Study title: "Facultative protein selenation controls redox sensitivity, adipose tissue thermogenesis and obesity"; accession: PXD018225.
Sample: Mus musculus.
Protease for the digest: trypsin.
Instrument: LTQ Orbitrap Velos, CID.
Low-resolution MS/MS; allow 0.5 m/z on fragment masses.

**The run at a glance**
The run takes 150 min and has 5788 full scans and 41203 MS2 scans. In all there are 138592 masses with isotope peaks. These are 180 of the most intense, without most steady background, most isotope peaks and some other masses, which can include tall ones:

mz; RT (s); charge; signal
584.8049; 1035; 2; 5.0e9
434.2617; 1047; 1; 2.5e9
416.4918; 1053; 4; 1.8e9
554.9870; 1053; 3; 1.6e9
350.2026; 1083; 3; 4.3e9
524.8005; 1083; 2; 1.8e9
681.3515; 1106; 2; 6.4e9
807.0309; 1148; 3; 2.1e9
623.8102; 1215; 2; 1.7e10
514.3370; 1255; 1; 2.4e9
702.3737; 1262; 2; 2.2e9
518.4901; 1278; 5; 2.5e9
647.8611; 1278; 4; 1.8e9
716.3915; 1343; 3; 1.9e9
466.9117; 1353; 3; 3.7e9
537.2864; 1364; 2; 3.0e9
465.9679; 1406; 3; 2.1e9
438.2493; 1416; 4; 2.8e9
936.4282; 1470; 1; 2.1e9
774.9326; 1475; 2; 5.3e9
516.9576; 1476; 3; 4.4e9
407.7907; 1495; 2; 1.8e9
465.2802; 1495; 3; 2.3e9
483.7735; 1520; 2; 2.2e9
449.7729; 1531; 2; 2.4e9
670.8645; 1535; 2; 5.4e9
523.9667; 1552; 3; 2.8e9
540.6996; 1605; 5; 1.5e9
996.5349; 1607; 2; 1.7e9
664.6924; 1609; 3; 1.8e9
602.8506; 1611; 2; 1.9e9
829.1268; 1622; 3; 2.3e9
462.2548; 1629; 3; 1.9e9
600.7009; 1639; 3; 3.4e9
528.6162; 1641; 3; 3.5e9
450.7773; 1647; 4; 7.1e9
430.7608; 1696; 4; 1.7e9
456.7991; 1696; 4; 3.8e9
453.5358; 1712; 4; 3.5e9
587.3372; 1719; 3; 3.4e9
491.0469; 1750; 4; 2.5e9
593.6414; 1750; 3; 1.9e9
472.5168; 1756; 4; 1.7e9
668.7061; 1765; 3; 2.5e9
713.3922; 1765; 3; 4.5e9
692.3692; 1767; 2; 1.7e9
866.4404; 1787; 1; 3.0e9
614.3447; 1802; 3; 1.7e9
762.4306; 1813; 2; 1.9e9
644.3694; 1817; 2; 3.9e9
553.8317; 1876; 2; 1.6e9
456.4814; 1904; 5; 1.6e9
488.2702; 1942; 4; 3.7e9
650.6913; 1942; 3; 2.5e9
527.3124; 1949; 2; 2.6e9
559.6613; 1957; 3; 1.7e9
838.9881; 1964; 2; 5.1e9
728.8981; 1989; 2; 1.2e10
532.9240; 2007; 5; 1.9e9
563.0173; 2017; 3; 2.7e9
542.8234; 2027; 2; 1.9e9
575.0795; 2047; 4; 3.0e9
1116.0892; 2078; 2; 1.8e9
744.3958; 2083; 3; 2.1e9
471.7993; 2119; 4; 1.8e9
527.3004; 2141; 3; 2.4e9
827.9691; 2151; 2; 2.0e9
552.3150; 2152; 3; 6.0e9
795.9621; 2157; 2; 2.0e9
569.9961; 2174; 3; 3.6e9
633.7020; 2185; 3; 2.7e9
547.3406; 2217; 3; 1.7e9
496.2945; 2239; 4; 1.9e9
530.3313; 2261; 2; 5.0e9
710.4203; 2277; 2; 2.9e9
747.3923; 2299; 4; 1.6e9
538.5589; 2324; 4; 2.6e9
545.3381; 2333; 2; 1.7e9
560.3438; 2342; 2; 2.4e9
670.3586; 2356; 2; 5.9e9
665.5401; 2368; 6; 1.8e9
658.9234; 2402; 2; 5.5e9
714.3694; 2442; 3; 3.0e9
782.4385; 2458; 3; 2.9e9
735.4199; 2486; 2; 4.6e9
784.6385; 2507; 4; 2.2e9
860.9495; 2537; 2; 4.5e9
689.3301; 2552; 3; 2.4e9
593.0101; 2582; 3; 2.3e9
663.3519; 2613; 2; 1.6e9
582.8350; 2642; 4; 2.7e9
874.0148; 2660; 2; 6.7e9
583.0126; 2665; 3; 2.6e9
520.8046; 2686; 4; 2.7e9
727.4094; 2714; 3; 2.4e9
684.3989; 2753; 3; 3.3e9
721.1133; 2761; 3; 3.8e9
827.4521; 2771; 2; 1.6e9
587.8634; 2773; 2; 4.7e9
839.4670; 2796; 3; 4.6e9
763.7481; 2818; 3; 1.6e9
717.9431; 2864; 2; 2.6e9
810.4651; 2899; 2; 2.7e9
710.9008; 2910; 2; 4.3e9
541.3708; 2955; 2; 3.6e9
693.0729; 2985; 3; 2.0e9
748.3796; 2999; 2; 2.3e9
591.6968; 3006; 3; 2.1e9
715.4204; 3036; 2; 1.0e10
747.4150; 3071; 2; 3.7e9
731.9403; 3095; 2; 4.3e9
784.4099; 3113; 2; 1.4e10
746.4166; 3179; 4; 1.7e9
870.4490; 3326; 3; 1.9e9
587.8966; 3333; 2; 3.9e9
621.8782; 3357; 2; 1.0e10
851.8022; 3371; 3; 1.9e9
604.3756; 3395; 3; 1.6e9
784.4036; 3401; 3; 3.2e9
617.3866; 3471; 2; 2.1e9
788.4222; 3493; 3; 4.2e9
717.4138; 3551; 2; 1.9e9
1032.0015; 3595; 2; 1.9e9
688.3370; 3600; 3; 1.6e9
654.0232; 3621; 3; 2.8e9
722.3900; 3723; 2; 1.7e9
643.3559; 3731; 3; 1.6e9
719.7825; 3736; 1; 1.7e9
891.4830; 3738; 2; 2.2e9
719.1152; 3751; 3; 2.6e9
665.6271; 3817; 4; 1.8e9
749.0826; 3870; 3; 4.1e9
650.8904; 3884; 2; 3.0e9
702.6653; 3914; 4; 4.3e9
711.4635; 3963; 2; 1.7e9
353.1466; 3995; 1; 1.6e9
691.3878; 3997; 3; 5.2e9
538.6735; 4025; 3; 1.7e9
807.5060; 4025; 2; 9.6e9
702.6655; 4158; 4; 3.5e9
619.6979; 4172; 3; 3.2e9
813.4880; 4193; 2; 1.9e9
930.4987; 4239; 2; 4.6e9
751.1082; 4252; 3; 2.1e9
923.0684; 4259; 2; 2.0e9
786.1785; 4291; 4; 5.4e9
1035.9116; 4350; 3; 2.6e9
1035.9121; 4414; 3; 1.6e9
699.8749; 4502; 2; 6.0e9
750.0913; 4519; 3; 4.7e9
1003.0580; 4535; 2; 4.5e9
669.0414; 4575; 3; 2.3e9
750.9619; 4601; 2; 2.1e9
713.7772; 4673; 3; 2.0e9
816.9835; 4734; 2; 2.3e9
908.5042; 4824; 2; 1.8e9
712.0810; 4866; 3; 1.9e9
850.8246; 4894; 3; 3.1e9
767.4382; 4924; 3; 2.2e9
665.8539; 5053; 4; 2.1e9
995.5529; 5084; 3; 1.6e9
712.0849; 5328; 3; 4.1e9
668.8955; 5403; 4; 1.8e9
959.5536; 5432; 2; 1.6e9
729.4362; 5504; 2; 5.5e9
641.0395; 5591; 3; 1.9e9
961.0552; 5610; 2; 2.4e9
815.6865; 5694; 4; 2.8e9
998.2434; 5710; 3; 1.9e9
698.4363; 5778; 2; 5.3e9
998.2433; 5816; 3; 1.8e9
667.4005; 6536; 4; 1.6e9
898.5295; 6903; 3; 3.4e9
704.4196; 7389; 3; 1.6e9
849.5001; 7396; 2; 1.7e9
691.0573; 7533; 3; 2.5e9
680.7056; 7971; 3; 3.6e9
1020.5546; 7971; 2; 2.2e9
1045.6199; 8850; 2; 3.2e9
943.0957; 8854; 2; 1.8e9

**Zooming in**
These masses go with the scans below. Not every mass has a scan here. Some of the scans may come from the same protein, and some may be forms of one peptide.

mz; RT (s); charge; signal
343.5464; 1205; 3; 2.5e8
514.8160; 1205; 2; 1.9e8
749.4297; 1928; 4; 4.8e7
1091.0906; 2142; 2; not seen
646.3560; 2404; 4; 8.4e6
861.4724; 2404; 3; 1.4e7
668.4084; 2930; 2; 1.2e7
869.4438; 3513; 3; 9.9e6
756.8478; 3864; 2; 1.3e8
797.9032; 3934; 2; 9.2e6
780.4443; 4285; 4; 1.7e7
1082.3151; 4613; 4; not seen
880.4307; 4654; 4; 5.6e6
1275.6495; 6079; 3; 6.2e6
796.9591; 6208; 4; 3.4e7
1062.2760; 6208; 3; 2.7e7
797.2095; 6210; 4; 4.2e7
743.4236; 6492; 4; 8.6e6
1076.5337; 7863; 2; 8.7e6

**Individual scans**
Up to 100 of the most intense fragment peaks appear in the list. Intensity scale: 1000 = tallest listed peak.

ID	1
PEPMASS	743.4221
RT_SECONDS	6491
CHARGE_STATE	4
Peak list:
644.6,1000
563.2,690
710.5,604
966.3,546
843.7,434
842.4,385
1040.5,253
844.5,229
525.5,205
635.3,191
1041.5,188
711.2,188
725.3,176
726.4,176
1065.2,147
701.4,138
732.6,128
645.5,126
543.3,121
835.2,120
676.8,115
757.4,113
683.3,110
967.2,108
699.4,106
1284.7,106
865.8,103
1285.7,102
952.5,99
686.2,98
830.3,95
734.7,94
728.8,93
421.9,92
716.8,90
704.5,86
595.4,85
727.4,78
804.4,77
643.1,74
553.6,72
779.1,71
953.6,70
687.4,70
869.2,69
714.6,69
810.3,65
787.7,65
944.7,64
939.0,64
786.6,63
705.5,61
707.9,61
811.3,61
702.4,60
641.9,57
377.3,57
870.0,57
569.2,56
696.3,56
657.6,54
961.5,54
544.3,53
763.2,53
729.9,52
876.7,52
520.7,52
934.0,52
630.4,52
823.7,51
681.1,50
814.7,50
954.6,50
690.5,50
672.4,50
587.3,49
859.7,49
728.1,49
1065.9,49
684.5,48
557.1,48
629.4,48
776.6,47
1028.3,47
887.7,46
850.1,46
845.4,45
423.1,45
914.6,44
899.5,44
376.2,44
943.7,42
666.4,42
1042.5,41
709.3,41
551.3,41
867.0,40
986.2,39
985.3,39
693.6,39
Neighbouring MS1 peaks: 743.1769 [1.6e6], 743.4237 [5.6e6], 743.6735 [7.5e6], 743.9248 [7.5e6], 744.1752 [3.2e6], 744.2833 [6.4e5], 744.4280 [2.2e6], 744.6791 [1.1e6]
Sequence: no confident match

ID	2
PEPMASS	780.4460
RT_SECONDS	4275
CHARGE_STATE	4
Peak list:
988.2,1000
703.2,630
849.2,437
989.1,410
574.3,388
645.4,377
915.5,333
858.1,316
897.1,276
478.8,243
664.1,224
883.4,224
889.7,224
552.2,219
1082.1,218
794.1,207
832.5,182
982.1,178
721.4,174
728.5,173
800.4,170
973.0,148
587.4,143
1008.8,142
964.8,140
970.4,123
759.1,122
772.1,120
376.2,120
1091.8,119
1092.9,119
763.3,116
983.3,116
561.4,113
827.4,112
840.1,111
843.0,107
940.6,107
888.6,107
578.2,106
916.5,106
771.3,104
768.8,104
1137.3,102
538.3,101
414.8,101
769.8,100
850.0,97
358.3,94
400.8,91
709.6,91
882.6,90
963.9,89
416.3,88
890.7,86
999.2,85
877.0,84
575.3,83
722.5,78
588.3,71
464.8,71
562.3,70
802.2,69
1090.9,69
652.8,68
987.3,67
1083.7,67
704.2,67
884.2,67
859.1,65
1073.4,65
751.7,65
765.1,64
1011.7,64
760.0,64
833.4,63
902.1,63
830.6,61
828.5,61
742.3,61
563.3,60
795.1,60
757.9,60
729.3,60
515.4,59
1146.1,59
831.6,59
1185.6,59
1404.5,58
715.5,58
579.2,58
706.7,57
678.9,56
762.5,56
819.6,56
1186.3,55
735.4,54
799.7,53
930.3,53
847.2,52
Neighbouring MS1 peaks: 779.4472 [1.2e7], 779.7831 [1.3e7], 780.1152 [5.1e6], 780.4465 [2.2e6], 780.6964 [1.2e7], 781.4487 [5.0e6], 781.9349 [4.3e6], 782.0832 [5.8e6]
Sequence: [+229.1629]-K[+229.1629]QIQFADDMQEFTK[+229.1629]FPTK[+229.1629] (0.99)
From: S-adenosylhomocysteine hydrolase-like protein 1 (Ahcyl1, Q80SW1)
Peak annotations: 376.2 (y1), 574.3 (y3), 721.4 (y4), 664.1 (y7^2+), 728.5 (y8^2+), 858.1 (y10^2+), 915.5 (y11^2+), 973.0 (y12^2+), 1008.8 (y13^2+), 1082.1 (y14^2+), 1146.1 (y15^2+), 587.4 (b1), 715.5 (b2), 414.8 (b3^2+), 478.8 (b4^2+), 552.2 (b5^2+), 645.4 (b7^2+), 703.2 (b8^2+), 768.8 (b9^2+), 832.5 (b10^2+), 897.1 (b11^2+), 970.4 (b12^2+), 358.3 (b2^2+ or y1-H2O), 800.4 (b14^3+ or a3), 849.2 (b15^3+ or y10-H2O^2+), 575.3 (y3 isotope), 588.3 (b1 isotope), 722.5 (y4 isotope)

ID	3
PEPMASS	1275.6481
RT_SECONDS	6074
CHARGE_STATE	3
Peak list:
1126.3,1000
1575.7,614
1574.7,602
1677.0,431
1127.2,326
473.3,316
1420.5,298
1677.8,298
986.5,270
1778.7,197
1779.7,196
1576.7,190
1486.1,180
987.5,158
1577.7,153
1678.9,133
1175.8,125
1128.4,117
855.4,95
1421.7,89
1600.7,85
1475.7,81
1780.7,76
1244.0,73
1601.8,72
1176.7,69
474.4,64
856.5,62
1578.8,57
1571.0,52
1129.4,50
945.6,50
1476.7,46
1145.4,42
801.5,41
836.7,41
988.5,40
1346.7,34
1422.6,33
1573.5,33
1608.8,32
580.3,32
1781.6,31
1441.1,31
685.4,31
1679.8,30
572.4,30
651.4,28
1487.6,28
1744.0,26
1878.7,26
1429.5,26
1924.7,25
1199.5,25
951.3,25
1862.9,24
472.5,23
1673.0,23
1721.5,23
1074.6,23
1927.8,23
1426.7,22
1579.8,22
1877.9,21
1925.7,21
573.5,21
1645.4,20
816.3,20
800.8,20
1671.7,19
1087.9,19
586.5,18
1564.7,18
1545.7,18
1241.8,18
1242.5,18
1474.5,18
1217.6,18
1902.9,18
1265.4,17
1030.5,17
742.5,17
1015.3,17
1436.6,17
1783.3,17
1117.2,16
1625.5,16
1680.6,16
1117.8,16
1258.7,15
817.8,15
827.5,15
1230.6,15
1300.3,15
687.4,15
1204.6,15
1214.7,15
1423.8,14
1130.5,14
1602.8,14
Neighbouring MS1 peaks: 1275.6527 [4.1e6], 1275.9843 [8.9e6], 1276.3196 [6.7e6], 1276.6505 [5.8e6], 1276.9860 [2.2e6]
Sequence: [+229.1629]-IQDVGLMPM[+15.9949]GGMVPGPVSAAAPASEAAEEEDVPK[+229.1629] (0.65) / [+229.1629]-IQDVGLMPMGGM[+15.9949]VPGPVSAAAPASEAAEEEDVPK[+229.1629] (0.30)
Same sequence; the site is what is uncertain.
From: Large ribosomal subunit protein bL12m (Mrpl12, Q9DB15)
Peak annotations for the leading candidate: 473.3 (y2), 572.4 (y3), 1074.6 (y7), 1145.4 (y8), 1600.7 (y13), 1126.3 (y21^2+), 1175.8 (y22^2+), 1420.5 (y27^2+), 1486.1 (y28^2+), 1571.0 (y30^2+), 685.4 (b4), 855.4 (b6), 986.5 (b7), 1475.7 (b12), 1574.7 (b13), 1677.0 (b32^2+), 1199.5 (y9-NH3), 474.4 (y2 isotope), 856.5 (b6 isotope), 987.5 (b7 isotope), 1575.7 (b13 isotope), 1601.8 (y13 isotope)

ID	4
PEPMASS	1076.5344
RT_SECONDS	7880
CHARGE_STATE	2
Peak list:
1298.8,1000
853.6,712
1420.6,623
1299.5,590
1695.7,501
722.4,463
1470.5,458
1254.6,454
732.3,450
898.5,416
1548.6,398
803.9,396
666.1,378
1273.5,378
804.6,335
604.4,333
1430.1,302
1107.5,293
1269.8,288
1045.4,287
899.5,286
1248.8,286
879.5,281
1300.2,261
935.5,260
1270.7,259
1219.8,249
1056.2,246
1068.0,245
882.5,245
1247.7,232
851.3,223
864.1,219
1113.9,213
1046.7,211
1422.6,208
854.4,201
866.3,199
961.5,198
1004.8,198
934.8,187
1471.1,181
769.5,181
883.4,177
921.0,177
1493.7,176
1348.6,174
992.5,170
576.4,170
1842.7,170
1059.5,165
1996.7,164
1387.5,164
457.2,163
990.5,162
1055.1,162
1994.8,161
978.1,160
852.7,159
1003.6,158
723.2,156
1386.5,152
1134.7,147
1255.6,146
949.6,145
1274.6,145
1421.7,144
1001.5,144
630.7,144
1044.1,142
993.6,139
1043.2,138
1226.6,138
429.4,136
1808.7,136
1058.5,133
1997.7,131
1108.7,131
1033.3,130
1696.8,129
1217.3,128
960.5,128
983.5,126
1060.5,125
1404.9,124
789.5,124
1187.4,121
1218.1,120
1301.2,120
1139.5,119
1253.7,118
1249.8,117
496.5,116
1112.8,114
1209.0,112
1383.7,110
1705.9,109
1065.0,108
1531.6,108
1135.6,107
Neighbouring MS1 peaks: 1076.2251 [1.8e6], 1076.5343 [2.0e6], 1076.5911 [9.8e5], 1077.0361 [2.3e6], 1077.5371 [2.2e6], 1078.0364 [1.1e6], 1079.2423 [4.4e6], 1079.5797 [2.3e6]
Sequence: [+229.1629]-NLFQFC[+125.0477]FPAAYYASR (0.99)
From: Glucose-6-phosphatase 3 (G6pc3, Q6NSQ9)
Peak annotations: 898.5 (y8), 1045.4 (y9), 1273.5 (y10), 1420.6 (y11), 1548.6 (y12), 1695.7 (y13), 1808.7 (y14), 457.2 (b2), 604.4 (b3), 732.3 (b4), 879.5 (b5), 1107.5 (b6), 1254.6 (b7), 1422.6 (b9), 1493.7 (b10), 1531.6 (y12-NH3), 576.4 (a3), 1226.6 (a7), 899.5 (y8 isotope), 1255.6 (b7 isotope), 1274.6 (y10 isotope), 1421.7 (y11 isotope), 1696.8 (y13 isotope)

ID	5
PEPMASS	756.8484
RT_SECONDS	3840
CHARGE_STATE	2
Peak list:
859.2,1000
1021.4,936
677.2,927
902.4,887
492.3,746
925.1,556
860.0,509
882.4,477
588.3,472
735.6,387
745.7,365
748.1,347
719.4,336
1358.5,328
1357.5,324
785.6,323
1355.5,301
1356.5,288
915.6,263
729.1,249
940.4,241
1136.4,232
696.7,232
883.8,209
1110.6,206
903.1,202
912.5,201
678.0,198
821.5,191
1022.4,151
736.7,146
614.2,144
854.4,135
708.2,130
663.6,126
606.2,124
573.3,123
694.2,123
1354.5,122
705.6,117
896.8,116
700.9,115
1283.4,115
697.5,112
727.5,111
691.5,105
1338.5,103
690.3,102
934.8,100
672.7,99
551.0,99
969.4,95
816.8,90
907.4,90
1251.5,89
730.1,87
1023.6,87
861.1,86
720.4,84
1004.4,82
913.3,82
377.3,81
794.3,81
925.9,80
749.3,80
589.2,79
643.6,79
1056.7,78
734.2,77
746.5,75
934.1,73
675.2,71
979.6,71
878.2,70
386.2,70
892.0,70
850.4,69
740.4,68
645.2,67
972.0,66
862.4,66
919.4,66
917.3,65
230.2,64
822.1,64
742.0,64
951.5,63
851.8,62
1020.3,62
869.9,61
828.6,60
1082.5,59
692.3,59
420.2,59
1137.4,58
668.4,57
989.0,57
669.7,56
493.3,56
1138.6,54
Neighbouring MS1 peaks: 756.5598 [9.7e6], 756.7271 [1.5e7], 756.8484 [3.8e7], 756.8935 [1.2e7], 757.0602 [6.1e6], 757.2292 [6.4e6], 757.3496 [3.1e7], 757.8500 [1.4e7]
Sequence: [+229.1629]-FDNLYC[+125.0477]C[+125.0477]R (0.99)
From: S-adenosylhomocysteine hydrolase-like protein 1 (Ahcyl1, Q80SW1) (or a close relative)
Peak annotations: 794.3 (y4), 907.4 (y5), 1021.4 (y6), 1136.4 (y7), 377.3 (b1), 492.3 (b2), 606.2 (b3), 719.4 (b4), 882.4 (b5), 1110.6 (b6), 1338.5 (b7), 386.2 (y2-NH3), 614.2 (y3-NH3), 1004.4 (y6-NH3), 588.3 (b3-H2O), 854.4 (a5), 748.1 (precursor-H2O^2+), 493.3 (b2 isotope), 720.4 (b4 isotope), 1022.4 (y6 isotope), 1137.4 (y7 isotope)

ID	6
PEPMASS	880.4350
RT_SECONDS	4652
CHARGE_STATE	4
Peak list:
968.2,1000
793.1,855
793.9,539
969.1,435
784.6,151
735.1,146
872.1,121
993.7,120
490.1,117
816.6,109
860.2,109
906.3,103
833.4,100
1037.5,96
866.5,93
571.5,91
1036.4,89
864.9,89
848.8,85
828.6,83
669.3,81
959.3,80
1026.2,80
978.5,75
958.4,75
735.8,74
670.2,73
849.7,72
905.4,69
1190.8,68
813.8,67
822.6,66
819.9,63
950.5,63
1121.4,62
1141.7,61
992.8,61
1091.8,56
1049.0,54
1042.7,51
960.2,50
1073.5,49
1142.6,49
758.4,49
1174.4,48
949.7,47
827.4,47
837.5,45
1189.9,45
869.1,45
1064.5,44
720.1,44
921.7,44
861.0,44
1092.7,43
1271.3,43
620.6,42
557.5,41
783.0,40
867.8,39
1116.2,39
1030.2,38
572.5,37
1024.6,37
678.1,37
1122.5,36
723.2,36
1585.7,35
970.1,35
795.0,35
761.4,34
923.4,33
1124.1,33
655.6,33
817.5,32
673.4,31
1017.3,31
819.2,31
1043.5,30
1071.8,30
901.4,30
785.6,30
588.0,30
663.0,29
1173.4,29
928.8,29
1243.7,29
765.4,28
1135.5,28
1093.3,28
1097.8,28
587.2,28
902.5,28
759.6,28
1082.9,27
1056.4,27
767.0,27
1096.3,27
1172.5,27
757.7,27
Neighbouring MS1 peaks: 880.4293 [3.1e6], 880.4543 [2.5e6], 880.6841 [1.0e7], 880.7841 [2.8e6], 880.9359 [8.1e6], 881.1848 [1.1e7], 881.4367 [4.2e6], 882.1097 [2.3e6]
Sequence: [+229.1629]-YK[+229.1629]VEYPVMYSTDPE[+14.0157]NGHMFNC[+125.0477]IQR (0.85)
From: Glutathione S-transferase 3, mitochondrial (Mgst3, Q9CPU4)
Peak annotations: 758.4 (y5), 905.4 (y6), 1036.4 (y7), 793.1 (y12^2+), 1026.2 (y16^2+), 978.5 (b4), 490.1 (b4^2+), 1141.7 (b5), 571.5 (b5^2+), 669.3 (b7^2+), 735.1 (b8^2+), 816.6 (b9^2+), 860.2 (b10^2+), 968.2 (b12^2+), 828.6 (b17^3+), 872.1 (b18^3+), 959.3 (b20^3+ or b12-H2O^2+), 1142.6 (b5 isotope)

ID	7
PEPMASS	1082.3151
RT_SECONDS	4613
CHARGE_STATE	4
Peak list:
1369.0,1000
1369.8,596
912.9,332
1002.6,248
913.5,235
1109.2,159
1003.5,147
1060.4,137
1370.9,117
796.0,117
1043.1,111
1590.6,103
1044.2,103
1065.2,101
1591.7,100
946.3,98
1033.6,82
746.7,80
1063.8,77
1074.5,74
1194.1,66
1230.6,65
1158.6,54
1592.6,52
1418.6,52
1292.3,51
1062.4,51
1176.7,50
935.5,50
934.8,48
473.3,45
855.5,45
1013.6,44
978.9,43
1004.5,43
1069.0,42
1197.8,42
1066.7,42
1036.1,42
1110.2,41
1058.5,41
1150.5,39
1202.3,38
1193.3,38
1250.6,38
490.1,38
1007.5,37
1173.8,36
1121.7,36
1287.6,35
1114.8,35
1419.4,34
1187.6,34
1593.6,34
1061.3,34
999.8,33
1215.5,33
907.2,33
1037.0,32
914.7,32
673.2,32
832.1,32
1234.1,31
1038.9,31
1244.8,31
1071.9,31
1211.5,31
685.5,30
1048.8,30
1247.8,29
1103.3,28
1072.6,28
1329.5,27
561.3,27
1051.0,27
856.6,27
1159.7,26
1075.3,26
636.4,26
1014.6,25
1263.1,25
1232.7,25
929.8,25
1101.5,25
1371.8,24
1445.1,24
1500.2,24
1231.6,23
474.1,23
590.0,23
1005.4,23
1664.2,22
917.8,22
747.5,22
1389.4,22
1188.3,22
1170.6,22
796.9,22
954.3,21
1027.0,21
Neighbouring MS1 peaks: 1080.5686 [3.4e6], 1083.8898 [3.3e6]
Sequence: [+229.1629]-IQDVGLM[+15.9949]PMGGM[+15.9949]VPGPVSAAAPASEAAEEEDVPK[+229.1629]QK[+229.1629] (0.75) / [+229.1629]-IQDVGLM[+15.9949]PM[+15.9949]GGMVPGPVSAAAPASEAAEEEDVPK[+229.1629]QK[+229.1629] (0.10)
Same sequence; the site is what is uncertain.
From: Large ribosomal subunit protein bL12m (Mrpl12, Q9DB15)
Peak annotations for the leading candidate: 1369.0 (y23^2+), 912.9 (y23^3+), 946.3 (y24^3+), 1109.2 (y29^3+), 685.5 (b4), 855.5 (b6), 1002.6 (b7), 1230.6 (b9), 1287.6 (b10), 1590.6 (b13), 796.0 (b13^2+ or y19^3+), 856.6 (b6 isotope), 1003.5 (b7 isotope), 1231.6 (b9 isotope), 1591.7 (b13 isotope)

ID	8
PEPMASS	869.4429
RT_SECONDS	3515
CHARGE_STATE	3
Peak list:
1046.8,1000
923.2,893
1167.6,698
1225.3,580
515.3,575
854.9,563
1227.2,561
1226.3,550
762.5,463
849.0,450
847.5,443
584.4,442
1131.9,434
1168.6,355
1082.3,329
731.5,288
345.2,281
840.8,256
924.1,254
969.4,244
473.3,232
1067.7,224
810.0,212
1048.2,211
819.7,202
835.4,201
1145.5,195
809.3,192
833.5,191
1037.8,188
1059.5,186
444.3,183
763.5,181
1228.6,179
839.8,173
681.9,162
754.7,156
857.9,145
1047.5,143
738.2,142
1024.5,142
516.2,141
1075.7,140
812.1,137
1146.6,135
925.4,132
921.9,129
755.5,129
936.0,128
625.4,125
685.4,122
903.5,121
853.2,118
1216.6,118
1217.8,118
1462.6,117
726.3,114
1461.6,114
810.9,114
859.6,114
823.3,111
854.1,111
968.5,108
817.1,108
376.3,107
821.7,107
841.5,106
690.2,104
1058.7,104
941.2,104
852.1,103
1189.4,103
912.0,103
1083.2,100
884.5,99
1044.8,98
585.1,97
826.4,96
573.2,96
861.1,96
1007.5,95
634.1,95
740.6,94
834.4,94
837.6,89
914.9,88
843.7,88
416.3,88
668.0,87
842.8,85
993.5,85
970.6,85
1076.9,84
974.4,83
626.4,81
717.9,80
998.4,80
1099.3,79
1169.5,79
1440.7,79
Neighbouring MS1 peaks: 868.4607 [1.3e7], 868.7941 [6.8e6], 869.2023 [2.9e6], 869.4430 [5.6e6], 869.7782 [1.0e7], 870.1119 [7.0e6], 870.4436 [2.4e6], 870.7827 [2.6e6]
Sequence: no reliable match

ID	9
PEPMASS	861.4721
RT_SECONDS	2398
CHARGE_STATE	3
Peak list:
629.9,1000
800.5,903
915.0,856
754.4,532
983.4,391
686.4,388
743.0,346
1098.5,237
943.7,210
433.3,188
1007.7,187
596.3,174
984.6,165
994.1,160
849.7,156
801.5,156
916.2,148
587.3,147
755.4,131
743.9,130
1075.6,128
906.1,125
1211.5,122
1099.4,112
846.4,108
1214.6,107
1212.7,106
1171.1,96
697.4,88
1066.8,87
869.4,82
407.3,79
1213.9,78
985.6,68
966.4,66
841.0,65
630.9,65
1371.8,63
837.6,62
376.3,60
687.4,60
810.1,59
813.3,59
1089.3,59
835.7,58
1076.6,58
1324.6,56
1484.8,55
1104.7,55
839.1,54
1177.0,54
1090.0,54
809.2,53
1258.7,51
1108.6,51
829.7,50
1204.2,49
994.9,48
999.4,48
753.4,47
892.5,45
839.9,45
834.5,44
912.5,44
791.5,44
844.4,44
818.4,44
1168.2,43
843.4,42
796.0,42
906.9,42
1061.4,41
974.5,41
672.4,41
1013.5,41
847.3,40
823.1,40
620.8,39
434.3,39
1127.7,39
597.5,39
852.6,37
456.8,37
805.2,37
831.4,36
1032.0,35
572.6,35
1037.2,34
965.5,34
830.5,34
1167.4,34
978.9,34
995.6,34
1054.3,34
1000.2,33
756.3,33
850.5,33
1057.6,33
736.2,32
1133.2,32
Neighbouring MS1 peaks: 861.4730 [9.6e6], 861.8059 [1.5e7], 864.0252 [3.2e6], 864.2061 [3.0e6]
Sequence: [+229.1629]-K[+229.1629]PEVSGSDILDNN[+0.9840]GTYGK[+229.1629] (0.99)
From: Protein kinase C delta type (Prkcd, P28867)
Peak annotations: 376.3 (y1), 433.3 (y2), 596.3 (y3), 697.4 (y4), 754.4 (y5), 869.4 (y6), 983.4 (y7), 1098.5 (y8), 1211.5 (y9), 1324.6 (y10), 587.3 (b1), 912.5 (b4), 1258.7 (b8), 629.9 (b8^2+), 1371.8 (b9), 686.4 (b9^2+), 1484.8 (b10), 743.0 (b10^2+), 800.5 (b11^2+), 915.0 (b13^2+), 943.7 (b14^2+), 994.1 (b15^2+), 1075.6 (b16^2+), 966.4 (y7-NH3), 906.1 (b13-H2O^2+), 1066.8 (b16-H2O^2+), 434.3 (y2 isotope), 597.5 (y3 isotope), 755.4 (y5 isotope), 1099.4 (y8 isotope), 1212.7 (y9 isotope)

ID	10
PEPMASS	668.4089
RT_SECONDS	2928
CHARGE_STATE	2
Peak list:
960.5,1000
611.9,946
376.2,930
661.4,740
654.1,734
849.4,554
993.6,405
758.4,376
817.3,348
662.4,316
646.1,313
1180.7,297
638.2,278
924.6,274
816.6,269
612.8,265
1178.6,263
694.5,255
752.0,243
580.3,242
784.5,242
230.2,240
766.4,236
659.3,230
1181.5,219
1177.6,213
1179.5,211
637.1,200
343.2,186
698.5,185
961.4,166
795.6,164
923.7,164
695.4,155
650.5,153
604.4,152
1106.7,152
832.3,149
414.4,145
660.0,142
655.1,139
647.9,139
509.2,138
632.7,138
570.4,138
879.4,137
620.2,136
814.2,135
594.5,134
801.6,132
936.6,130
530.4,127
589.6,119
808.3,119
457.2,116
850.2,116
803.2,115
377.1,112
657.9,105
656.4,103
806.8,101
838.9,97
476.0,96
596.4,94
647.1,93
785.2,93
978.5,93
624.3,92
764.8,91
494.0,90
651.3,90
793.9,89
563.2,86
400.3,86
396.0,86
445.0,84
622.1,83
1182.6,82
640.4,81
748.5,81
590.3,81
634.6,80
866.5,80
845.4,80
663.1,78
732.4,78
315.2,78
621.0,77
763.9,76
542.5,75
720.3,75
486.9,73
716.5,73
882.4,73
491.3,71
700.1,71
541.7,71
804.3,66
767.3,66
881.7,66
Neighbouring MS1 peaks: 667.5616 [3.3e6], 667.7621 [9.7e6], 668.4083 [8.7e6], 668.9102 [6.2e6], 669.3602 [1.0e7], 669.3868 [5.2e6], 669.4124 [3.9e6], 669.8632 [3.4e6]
Sequence: [+229.1629]-LGGLQFDK[+229.1629] (0.99)
From: Conserved oligomeric Golgi complex subunit 4 (Cog4, Q8R1U1)
Peak annotations: 376.2 (y1), 491.3 (y2), 638.2 (y3), 766.4 (y4), 879.4 (y5), 936.6 (y6), 993.6 (y7), 343.2 (b1), 400.3 (b2), 457.2 (b3), 570.4 (b4), 698.5 (b5), 845.4 (b6), 960.5 (b7), 315.2 (a1), 542.5 (a4), 659.3 (precursor-H2O^2+), 377.1 (y1 isotope), 767.3 (y4 isotope), 961.4 (b7 isotope)

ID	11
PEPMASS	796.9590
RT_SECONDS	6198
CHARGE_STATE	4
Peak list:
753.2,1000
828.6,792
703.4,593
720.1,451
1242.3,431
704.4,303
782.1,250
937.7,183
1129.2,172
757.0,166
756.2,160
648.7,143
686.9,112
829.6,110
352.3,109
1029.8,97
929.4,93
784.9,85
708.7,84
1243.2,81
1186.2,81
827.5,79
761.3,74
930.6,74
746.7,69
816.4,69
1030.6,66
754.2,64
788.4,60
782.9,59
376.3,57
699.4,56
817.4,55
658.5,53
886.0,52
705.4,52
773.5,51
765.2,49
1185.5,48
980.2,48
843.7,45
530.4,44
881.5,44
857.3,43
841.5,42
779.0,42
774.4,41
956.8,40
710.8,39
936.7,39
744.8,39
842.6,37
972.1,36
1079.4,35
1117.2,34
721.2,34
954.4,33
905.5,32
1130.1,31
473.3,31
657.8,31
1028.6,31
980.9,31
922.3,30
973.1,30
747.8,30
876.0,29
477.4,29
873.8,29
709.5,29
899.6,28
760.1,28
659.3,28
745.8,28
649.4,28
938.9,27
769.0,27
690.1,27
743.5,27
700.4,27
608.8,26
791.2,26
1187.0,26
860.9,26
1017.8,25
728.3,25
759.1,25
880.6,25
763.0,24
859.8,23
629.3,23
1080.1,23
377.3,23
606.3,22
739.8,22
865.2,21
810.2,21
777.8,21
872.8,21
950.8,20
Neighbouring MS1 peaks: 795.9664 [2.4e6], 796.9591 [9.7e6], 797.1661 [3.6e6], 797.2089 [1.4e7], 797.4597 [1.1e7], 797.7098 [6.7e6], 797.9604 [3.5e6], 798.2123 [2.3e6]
Sequence: [+229.1629]-DMSPLPESEVTLGK[+229.1629]DVVILPETK[+229.1629] (0.99)
From: Microtubule-associated protein 4 (Map4, P27546)
Peak annotations: 376.3 (y1), 477.4 (y2), 606.3 (y3), 703.4 (y4), 352.3 (y4^2+), 816.4 (y5), 929.4 (y6), 1028.6 (y7), 828.6 (y11^2+), 708.7 (b11^2+), 1029.8 (b15^2+), 784.9 (b13-H2O^2+ or b13-NH3^2+), 704.4 (y4 isotope)

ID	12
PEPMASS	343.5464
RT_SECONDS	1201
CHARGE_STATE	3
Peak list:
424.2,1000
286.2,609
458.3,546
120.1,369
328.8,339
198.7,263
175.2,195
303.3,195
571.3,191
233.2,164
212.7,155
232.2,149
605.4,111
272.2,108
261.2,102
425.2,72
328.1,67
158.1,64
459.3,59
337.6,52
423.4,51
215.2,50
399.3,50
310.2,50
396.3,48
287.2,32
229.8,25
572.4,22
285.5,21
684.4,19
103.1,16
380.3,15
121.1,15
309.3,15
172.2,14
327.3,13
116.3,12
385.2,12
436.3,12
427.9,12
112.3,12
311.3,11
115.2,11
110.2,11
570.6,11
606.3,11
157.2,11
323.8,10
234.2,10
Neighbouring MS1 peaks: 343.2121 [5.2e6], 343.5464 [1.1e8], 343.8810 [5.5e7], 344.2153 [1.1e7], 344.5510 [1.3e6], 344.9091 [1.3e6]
Sequence: [+229.1629]-GHFLLGR (0.99)
From: Regulator of microtubule dynamics protein 3 (Rmdn3, Q3UJU9)
Peak annotations: 175.2 (y1), 232.2 (y2), 458.3 (y4), 229.8 (y4^2+), 605.4 (y5), 303.3 (y5^2+), 287.2 (b1), 424.2 (b2), 212.7 (b2^2+), 571.3 (b3), 286.2 (b3^2+), 684.4 (b4), 399.3 (b5^2+), 158.1 (y1-NH3), 215.2 (y2-NH3), 328.1 (y3-NH3), 396.3 (a2), 337.6 (precursor-H2O^3+), 120.1 (imm F), 425.2 (b2 isotope), 459.3 (y4 isotope), 572.4 (b3 isotope), 606.3 (y5 isotope)

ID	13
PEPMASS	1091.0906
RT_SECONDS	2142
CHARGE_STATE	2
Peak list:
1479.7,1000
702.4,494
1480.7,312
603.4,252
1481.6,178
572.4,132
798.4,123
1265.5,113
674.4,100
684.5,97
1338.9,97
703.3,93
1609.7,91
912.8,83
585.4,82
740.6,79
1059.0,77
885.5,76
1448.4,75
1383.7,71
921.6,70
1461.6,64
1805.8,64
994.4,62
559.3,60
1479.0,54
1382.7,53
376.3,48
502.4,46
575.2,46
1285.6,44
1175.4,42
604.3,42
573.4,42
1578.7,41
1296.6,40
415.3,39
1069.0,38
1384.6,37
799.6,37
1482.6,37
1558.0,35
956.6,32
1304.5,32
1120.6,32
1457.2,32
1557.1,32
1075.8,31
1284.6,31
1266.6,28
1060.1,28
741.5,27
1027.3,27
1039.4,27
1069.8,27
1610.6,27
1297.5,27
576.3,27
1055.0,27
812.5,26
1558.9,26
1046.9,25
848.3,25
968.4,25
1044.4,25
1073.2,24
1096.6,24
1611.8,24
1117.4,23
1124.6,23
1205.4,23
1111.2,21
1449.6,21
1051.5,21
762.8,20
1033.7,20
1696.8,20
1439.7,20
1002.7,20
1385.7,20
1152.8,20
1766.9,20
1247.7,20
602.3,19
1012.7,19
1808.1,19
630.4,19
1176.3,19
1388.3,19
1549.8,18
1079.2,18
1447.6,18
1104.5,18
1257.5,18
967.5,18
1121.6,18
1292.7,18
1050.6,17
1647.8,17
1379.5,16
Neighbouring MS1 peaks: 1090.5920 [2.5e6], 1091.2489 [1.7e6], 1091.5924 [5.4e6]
Sequence: [+229.1629]-GQSTVPPC[+125.0477]TASPEPVK[+229.1629] (0.99)
From: Microtubule-associated protein 4 (Map4, P27546)
Peak annotations: 376.3 (y1), 572.4 (y3), 798.4 (y5), 885.5 (y6), 956.6 (y7), 1285.6 (y9), 1382.7 (y10), 1479.7 (y11), 415.3 (b2), 502.4 (b3), 603.4 (b4), 702.4 (b5), 1124.6 (b8), 1296.6 (b10), 1383.7 (b11), 1609.7 (b13), 1805.8 (b15), 1461.6 (y11-H2O), 585.4 (b4-H2O), 575.2 (a4), 674.4 (a5), 684.5 (y4-NH3 or b5-H2O), 573.4 (y3 isotope), 604.3 (b4 isotope), 703.3 (b5 isotope), 799.6 (y5 isotope), 1297.5 (b10 isotope), 1384.6 (b11 isotope), 1610.6 (b13 isotope)

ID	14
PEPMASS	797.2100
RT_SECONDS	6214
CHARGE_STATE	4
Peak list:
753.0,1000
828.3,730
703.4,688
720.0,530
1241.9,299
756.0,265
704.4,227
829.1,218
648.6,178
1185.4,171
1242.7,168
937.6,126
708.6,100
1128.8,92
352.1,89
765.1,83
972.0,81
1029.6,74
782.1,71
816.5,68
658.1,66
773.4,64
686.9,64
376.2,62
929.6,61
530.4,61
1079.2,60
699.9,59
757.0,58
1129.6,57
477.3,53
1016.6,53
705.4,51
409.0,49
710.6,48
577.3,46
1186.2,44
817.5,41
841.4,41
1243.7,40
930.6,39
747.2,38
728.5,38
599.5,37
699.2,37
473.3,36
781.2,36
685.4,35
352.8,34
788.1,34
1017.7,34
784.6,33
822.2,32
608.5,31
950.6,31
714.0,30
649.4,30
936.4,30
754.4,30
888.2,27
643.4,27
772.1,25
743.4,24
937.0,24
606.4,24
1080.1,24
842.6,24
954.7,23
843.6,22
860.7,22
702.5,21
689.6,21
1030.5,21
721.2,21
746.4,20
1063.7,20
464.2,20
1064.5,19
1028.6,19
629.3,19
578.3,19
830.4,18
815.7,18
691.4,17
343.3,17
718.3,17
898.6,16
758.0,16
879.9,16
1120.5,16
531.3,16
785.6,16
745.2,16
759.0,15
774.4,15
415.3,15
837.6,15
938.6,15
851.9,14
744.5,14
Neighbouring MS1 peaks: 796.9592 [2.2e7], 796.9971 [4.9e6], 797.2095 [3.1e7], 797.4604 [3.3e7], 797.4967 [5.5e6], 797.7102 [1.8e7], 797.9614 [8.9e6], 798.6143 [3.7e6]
Sequence: [+229.1629]-DMSPLPESEVTLGK[+229.1629]DVVILPETK[+229.1629] as its M+1 isotope (0.99)
From: Microtubule-associated protein 4 (Map4, P27546)
Peak annotations: 376.2 (y1), 477.3 (y2), 606.4 (y3), 703.4 (y4), 352.1 (y4^2+), 816.5 (y5), 929.6 (y6), 1242.7 (y9), 773.4 (b5), 708.6 (b11^2+), 765.1 (b12^2+), 972.0 (b14^2+), 1029.6 (b15^2+), 1079.2 (b16^2+), 1128.8 (b17^2+), 1185.4 (b18^2+), 1241.9 (b19^2+), 685.4 (y4-H2O), 756.0 (b12-H2O^2+), 704.4 (y4 isotope), 774.4 (b5 isotope), 817.5 (y5 isotope), 930.6 (y6 isotope), 1243.7 (y9 isotope)

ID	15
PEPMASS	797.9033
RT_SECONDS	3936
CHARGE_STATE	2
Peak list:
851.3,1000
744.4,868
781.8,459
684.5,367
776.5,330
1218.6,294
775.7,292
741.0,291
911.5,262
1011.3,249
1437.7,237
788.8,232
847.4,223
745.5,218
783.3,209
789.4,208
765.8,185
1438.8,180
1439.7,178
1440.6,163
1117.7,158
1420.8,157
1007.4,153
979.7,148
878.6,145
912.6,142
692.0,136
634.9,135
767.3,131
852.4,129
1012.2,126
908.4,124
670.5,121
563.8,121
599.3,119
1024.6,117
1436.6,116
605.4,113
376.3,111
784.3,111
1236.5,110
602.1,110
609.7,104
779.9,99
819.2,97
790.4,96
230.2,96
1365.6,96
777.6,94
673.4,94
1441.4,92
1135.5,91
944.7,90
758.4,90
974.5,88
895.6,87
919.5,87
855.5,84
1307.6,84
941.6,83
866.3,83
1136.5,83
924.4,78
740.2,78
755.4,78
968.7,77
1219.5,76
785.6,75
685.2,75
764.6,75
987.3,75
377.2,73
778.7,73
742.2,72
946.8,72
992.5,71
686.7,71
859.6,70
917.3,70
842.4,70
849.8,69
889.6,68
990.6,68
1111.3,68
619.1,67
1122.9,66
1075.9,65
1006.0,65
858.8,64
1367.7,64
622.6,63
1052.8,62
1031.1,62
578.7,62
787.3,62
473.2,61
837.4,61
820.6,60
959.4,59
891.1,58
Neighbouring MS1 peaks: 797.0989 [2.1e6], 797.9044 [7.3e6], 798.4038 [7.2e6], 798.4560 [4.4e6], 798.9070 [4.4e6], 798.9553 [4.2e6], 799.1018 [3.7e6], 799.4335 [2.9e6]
Sequence: [+229.1629]-FC[+125.0477]MDGVQTALR (0.99)
From: Conserved oligomeric Golgi complex subunit 4 (Cog4, Q8R1U1)
Peak annotations: 744.4 (y7), 990.6 (y9), 1218.6 (y10), 609.7 (y10^2+), 377.2 (b1), 605.4 (b2), 851.3 (b4), 908.4 (b5), 1007.4 (b6), 1135.5 (b7), 1236.5 (b8), 1307.6 (b9), 1420.8 (b10), 842.4 (y8-NH3), 788.8 (precursor-H2O^2+), 745.5 (y7 isotope), 852.4 (b4 isotope)

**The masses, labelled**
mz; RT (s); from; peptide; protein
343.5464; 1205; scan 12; [+229.1629]-GHFLLGR; Rmdn3
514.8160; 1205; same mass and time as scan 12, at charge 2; [+229.1629]-GHFLLGR; Rmdn3
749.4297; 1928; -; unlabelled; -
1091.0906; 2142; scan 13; [+229.1629]-GQSTVPPC[+125.0477]TASPEPVK[+229.1629]; Map4
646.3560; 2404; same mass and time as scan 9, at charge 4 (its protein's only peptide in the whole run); [+229.1629]-K[+229.1629]PEVSGSDILDNN[+0.9840]GTYGK[+229.1629]; Prkcd (rests on one peptide)
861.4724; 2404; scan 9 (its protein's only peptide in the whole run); [+229.1629]-K[+229.1629]PEVSGSDILDNN[+0.9840]GTYGK[+229.1629]; Prkcd (rests on one peptide)
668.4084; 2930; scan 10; [+229.1629]-LGGLQFDK[+229.1629]; Cog4
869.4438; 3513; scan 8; unlabelled; -
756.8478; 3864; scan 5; [+229.1629]-FDNLYC[+125.0477]C[+125.0477]R; Ahcyl1 (or a close relative)
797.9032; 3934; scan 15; [+229.1629]-FC[+125.0477]MDGVQTALR; Cog4
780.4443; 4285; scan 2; [+229.1629]-K[+229.1629]QIQFADDMQEFTK[+229.1629]FPTK[+229.1629]; Ahcyl1
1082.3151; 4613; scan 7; [+229.1629]-IQDVGLM[+15.9949]PMGGM[+15.9949]VPGPVSAAAPASEAAEEEDVPK[+229.1629]QK[+229.1629] (site uncertain); Mrpl12
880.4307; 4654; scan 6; [+229.1629]-YK[+229.1629]VEYPVMYSTDPE[+14.0157]NGHMFNC[+125.0477]IQR; Mgst3
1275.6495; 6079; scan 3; [+229.1629]-IQDVGLMPM[+15.9949]GGMVPGPVSAAAPASEAAEEEDVPK[+229.1629] (site uncertain); Mrpl12
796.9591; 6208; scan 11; [+229.1629]-DMSPLPESEVTLGK[+229.1629]DVVILPETK[+229.1629]; Map4
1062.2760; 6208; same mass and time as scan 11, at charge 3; [+229.1629]-DMSPLPESEVTLGK[+229.1629]DVVILPETK[+229.1629]; Map4
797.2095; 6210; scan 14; [+229.1629]-DMSPLPESEVTLGK[+229.1629]DVVILPETK[+229.1629] as its M+1 isotope; Map4
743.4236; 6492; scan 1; unlabelled; -
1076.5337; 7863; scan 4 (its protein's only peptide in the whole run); [+229.1629]-NLFQFC[+125.0477]FPAAYYASR; G6pc3 (rests on one peptide)

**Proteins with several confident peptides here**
- Scans 2 and 5: 2 peptides of S-adenosylhomocysteine hydrolase-like protein 1 (Ahcyl1, Q80SW1). These scans cover residues 40-57 and 287-294 of its 530 residues. 1 of the peptides could also come from a close relative.
- Scans 3 and 7: 2 peptides of Large ribosomal subunit protein bL12m (Mrpl12, Q9DB15). These scans cover residues 93-128 of its 201 residues.
- Scans 10 and 15: 2 peptides of Conserved oligomeric Golgi complex subunit 4 (Cog4, Q8R1U1). These scans cover residues 137-147 and 699-706 of its 785 residues.
- Scans 11, 13 and 14: 2 peptides of Microtubule-associated protein 4 (Map4, P27546). These scans cover residues 473-495 and 588-603 of its 1125 residues.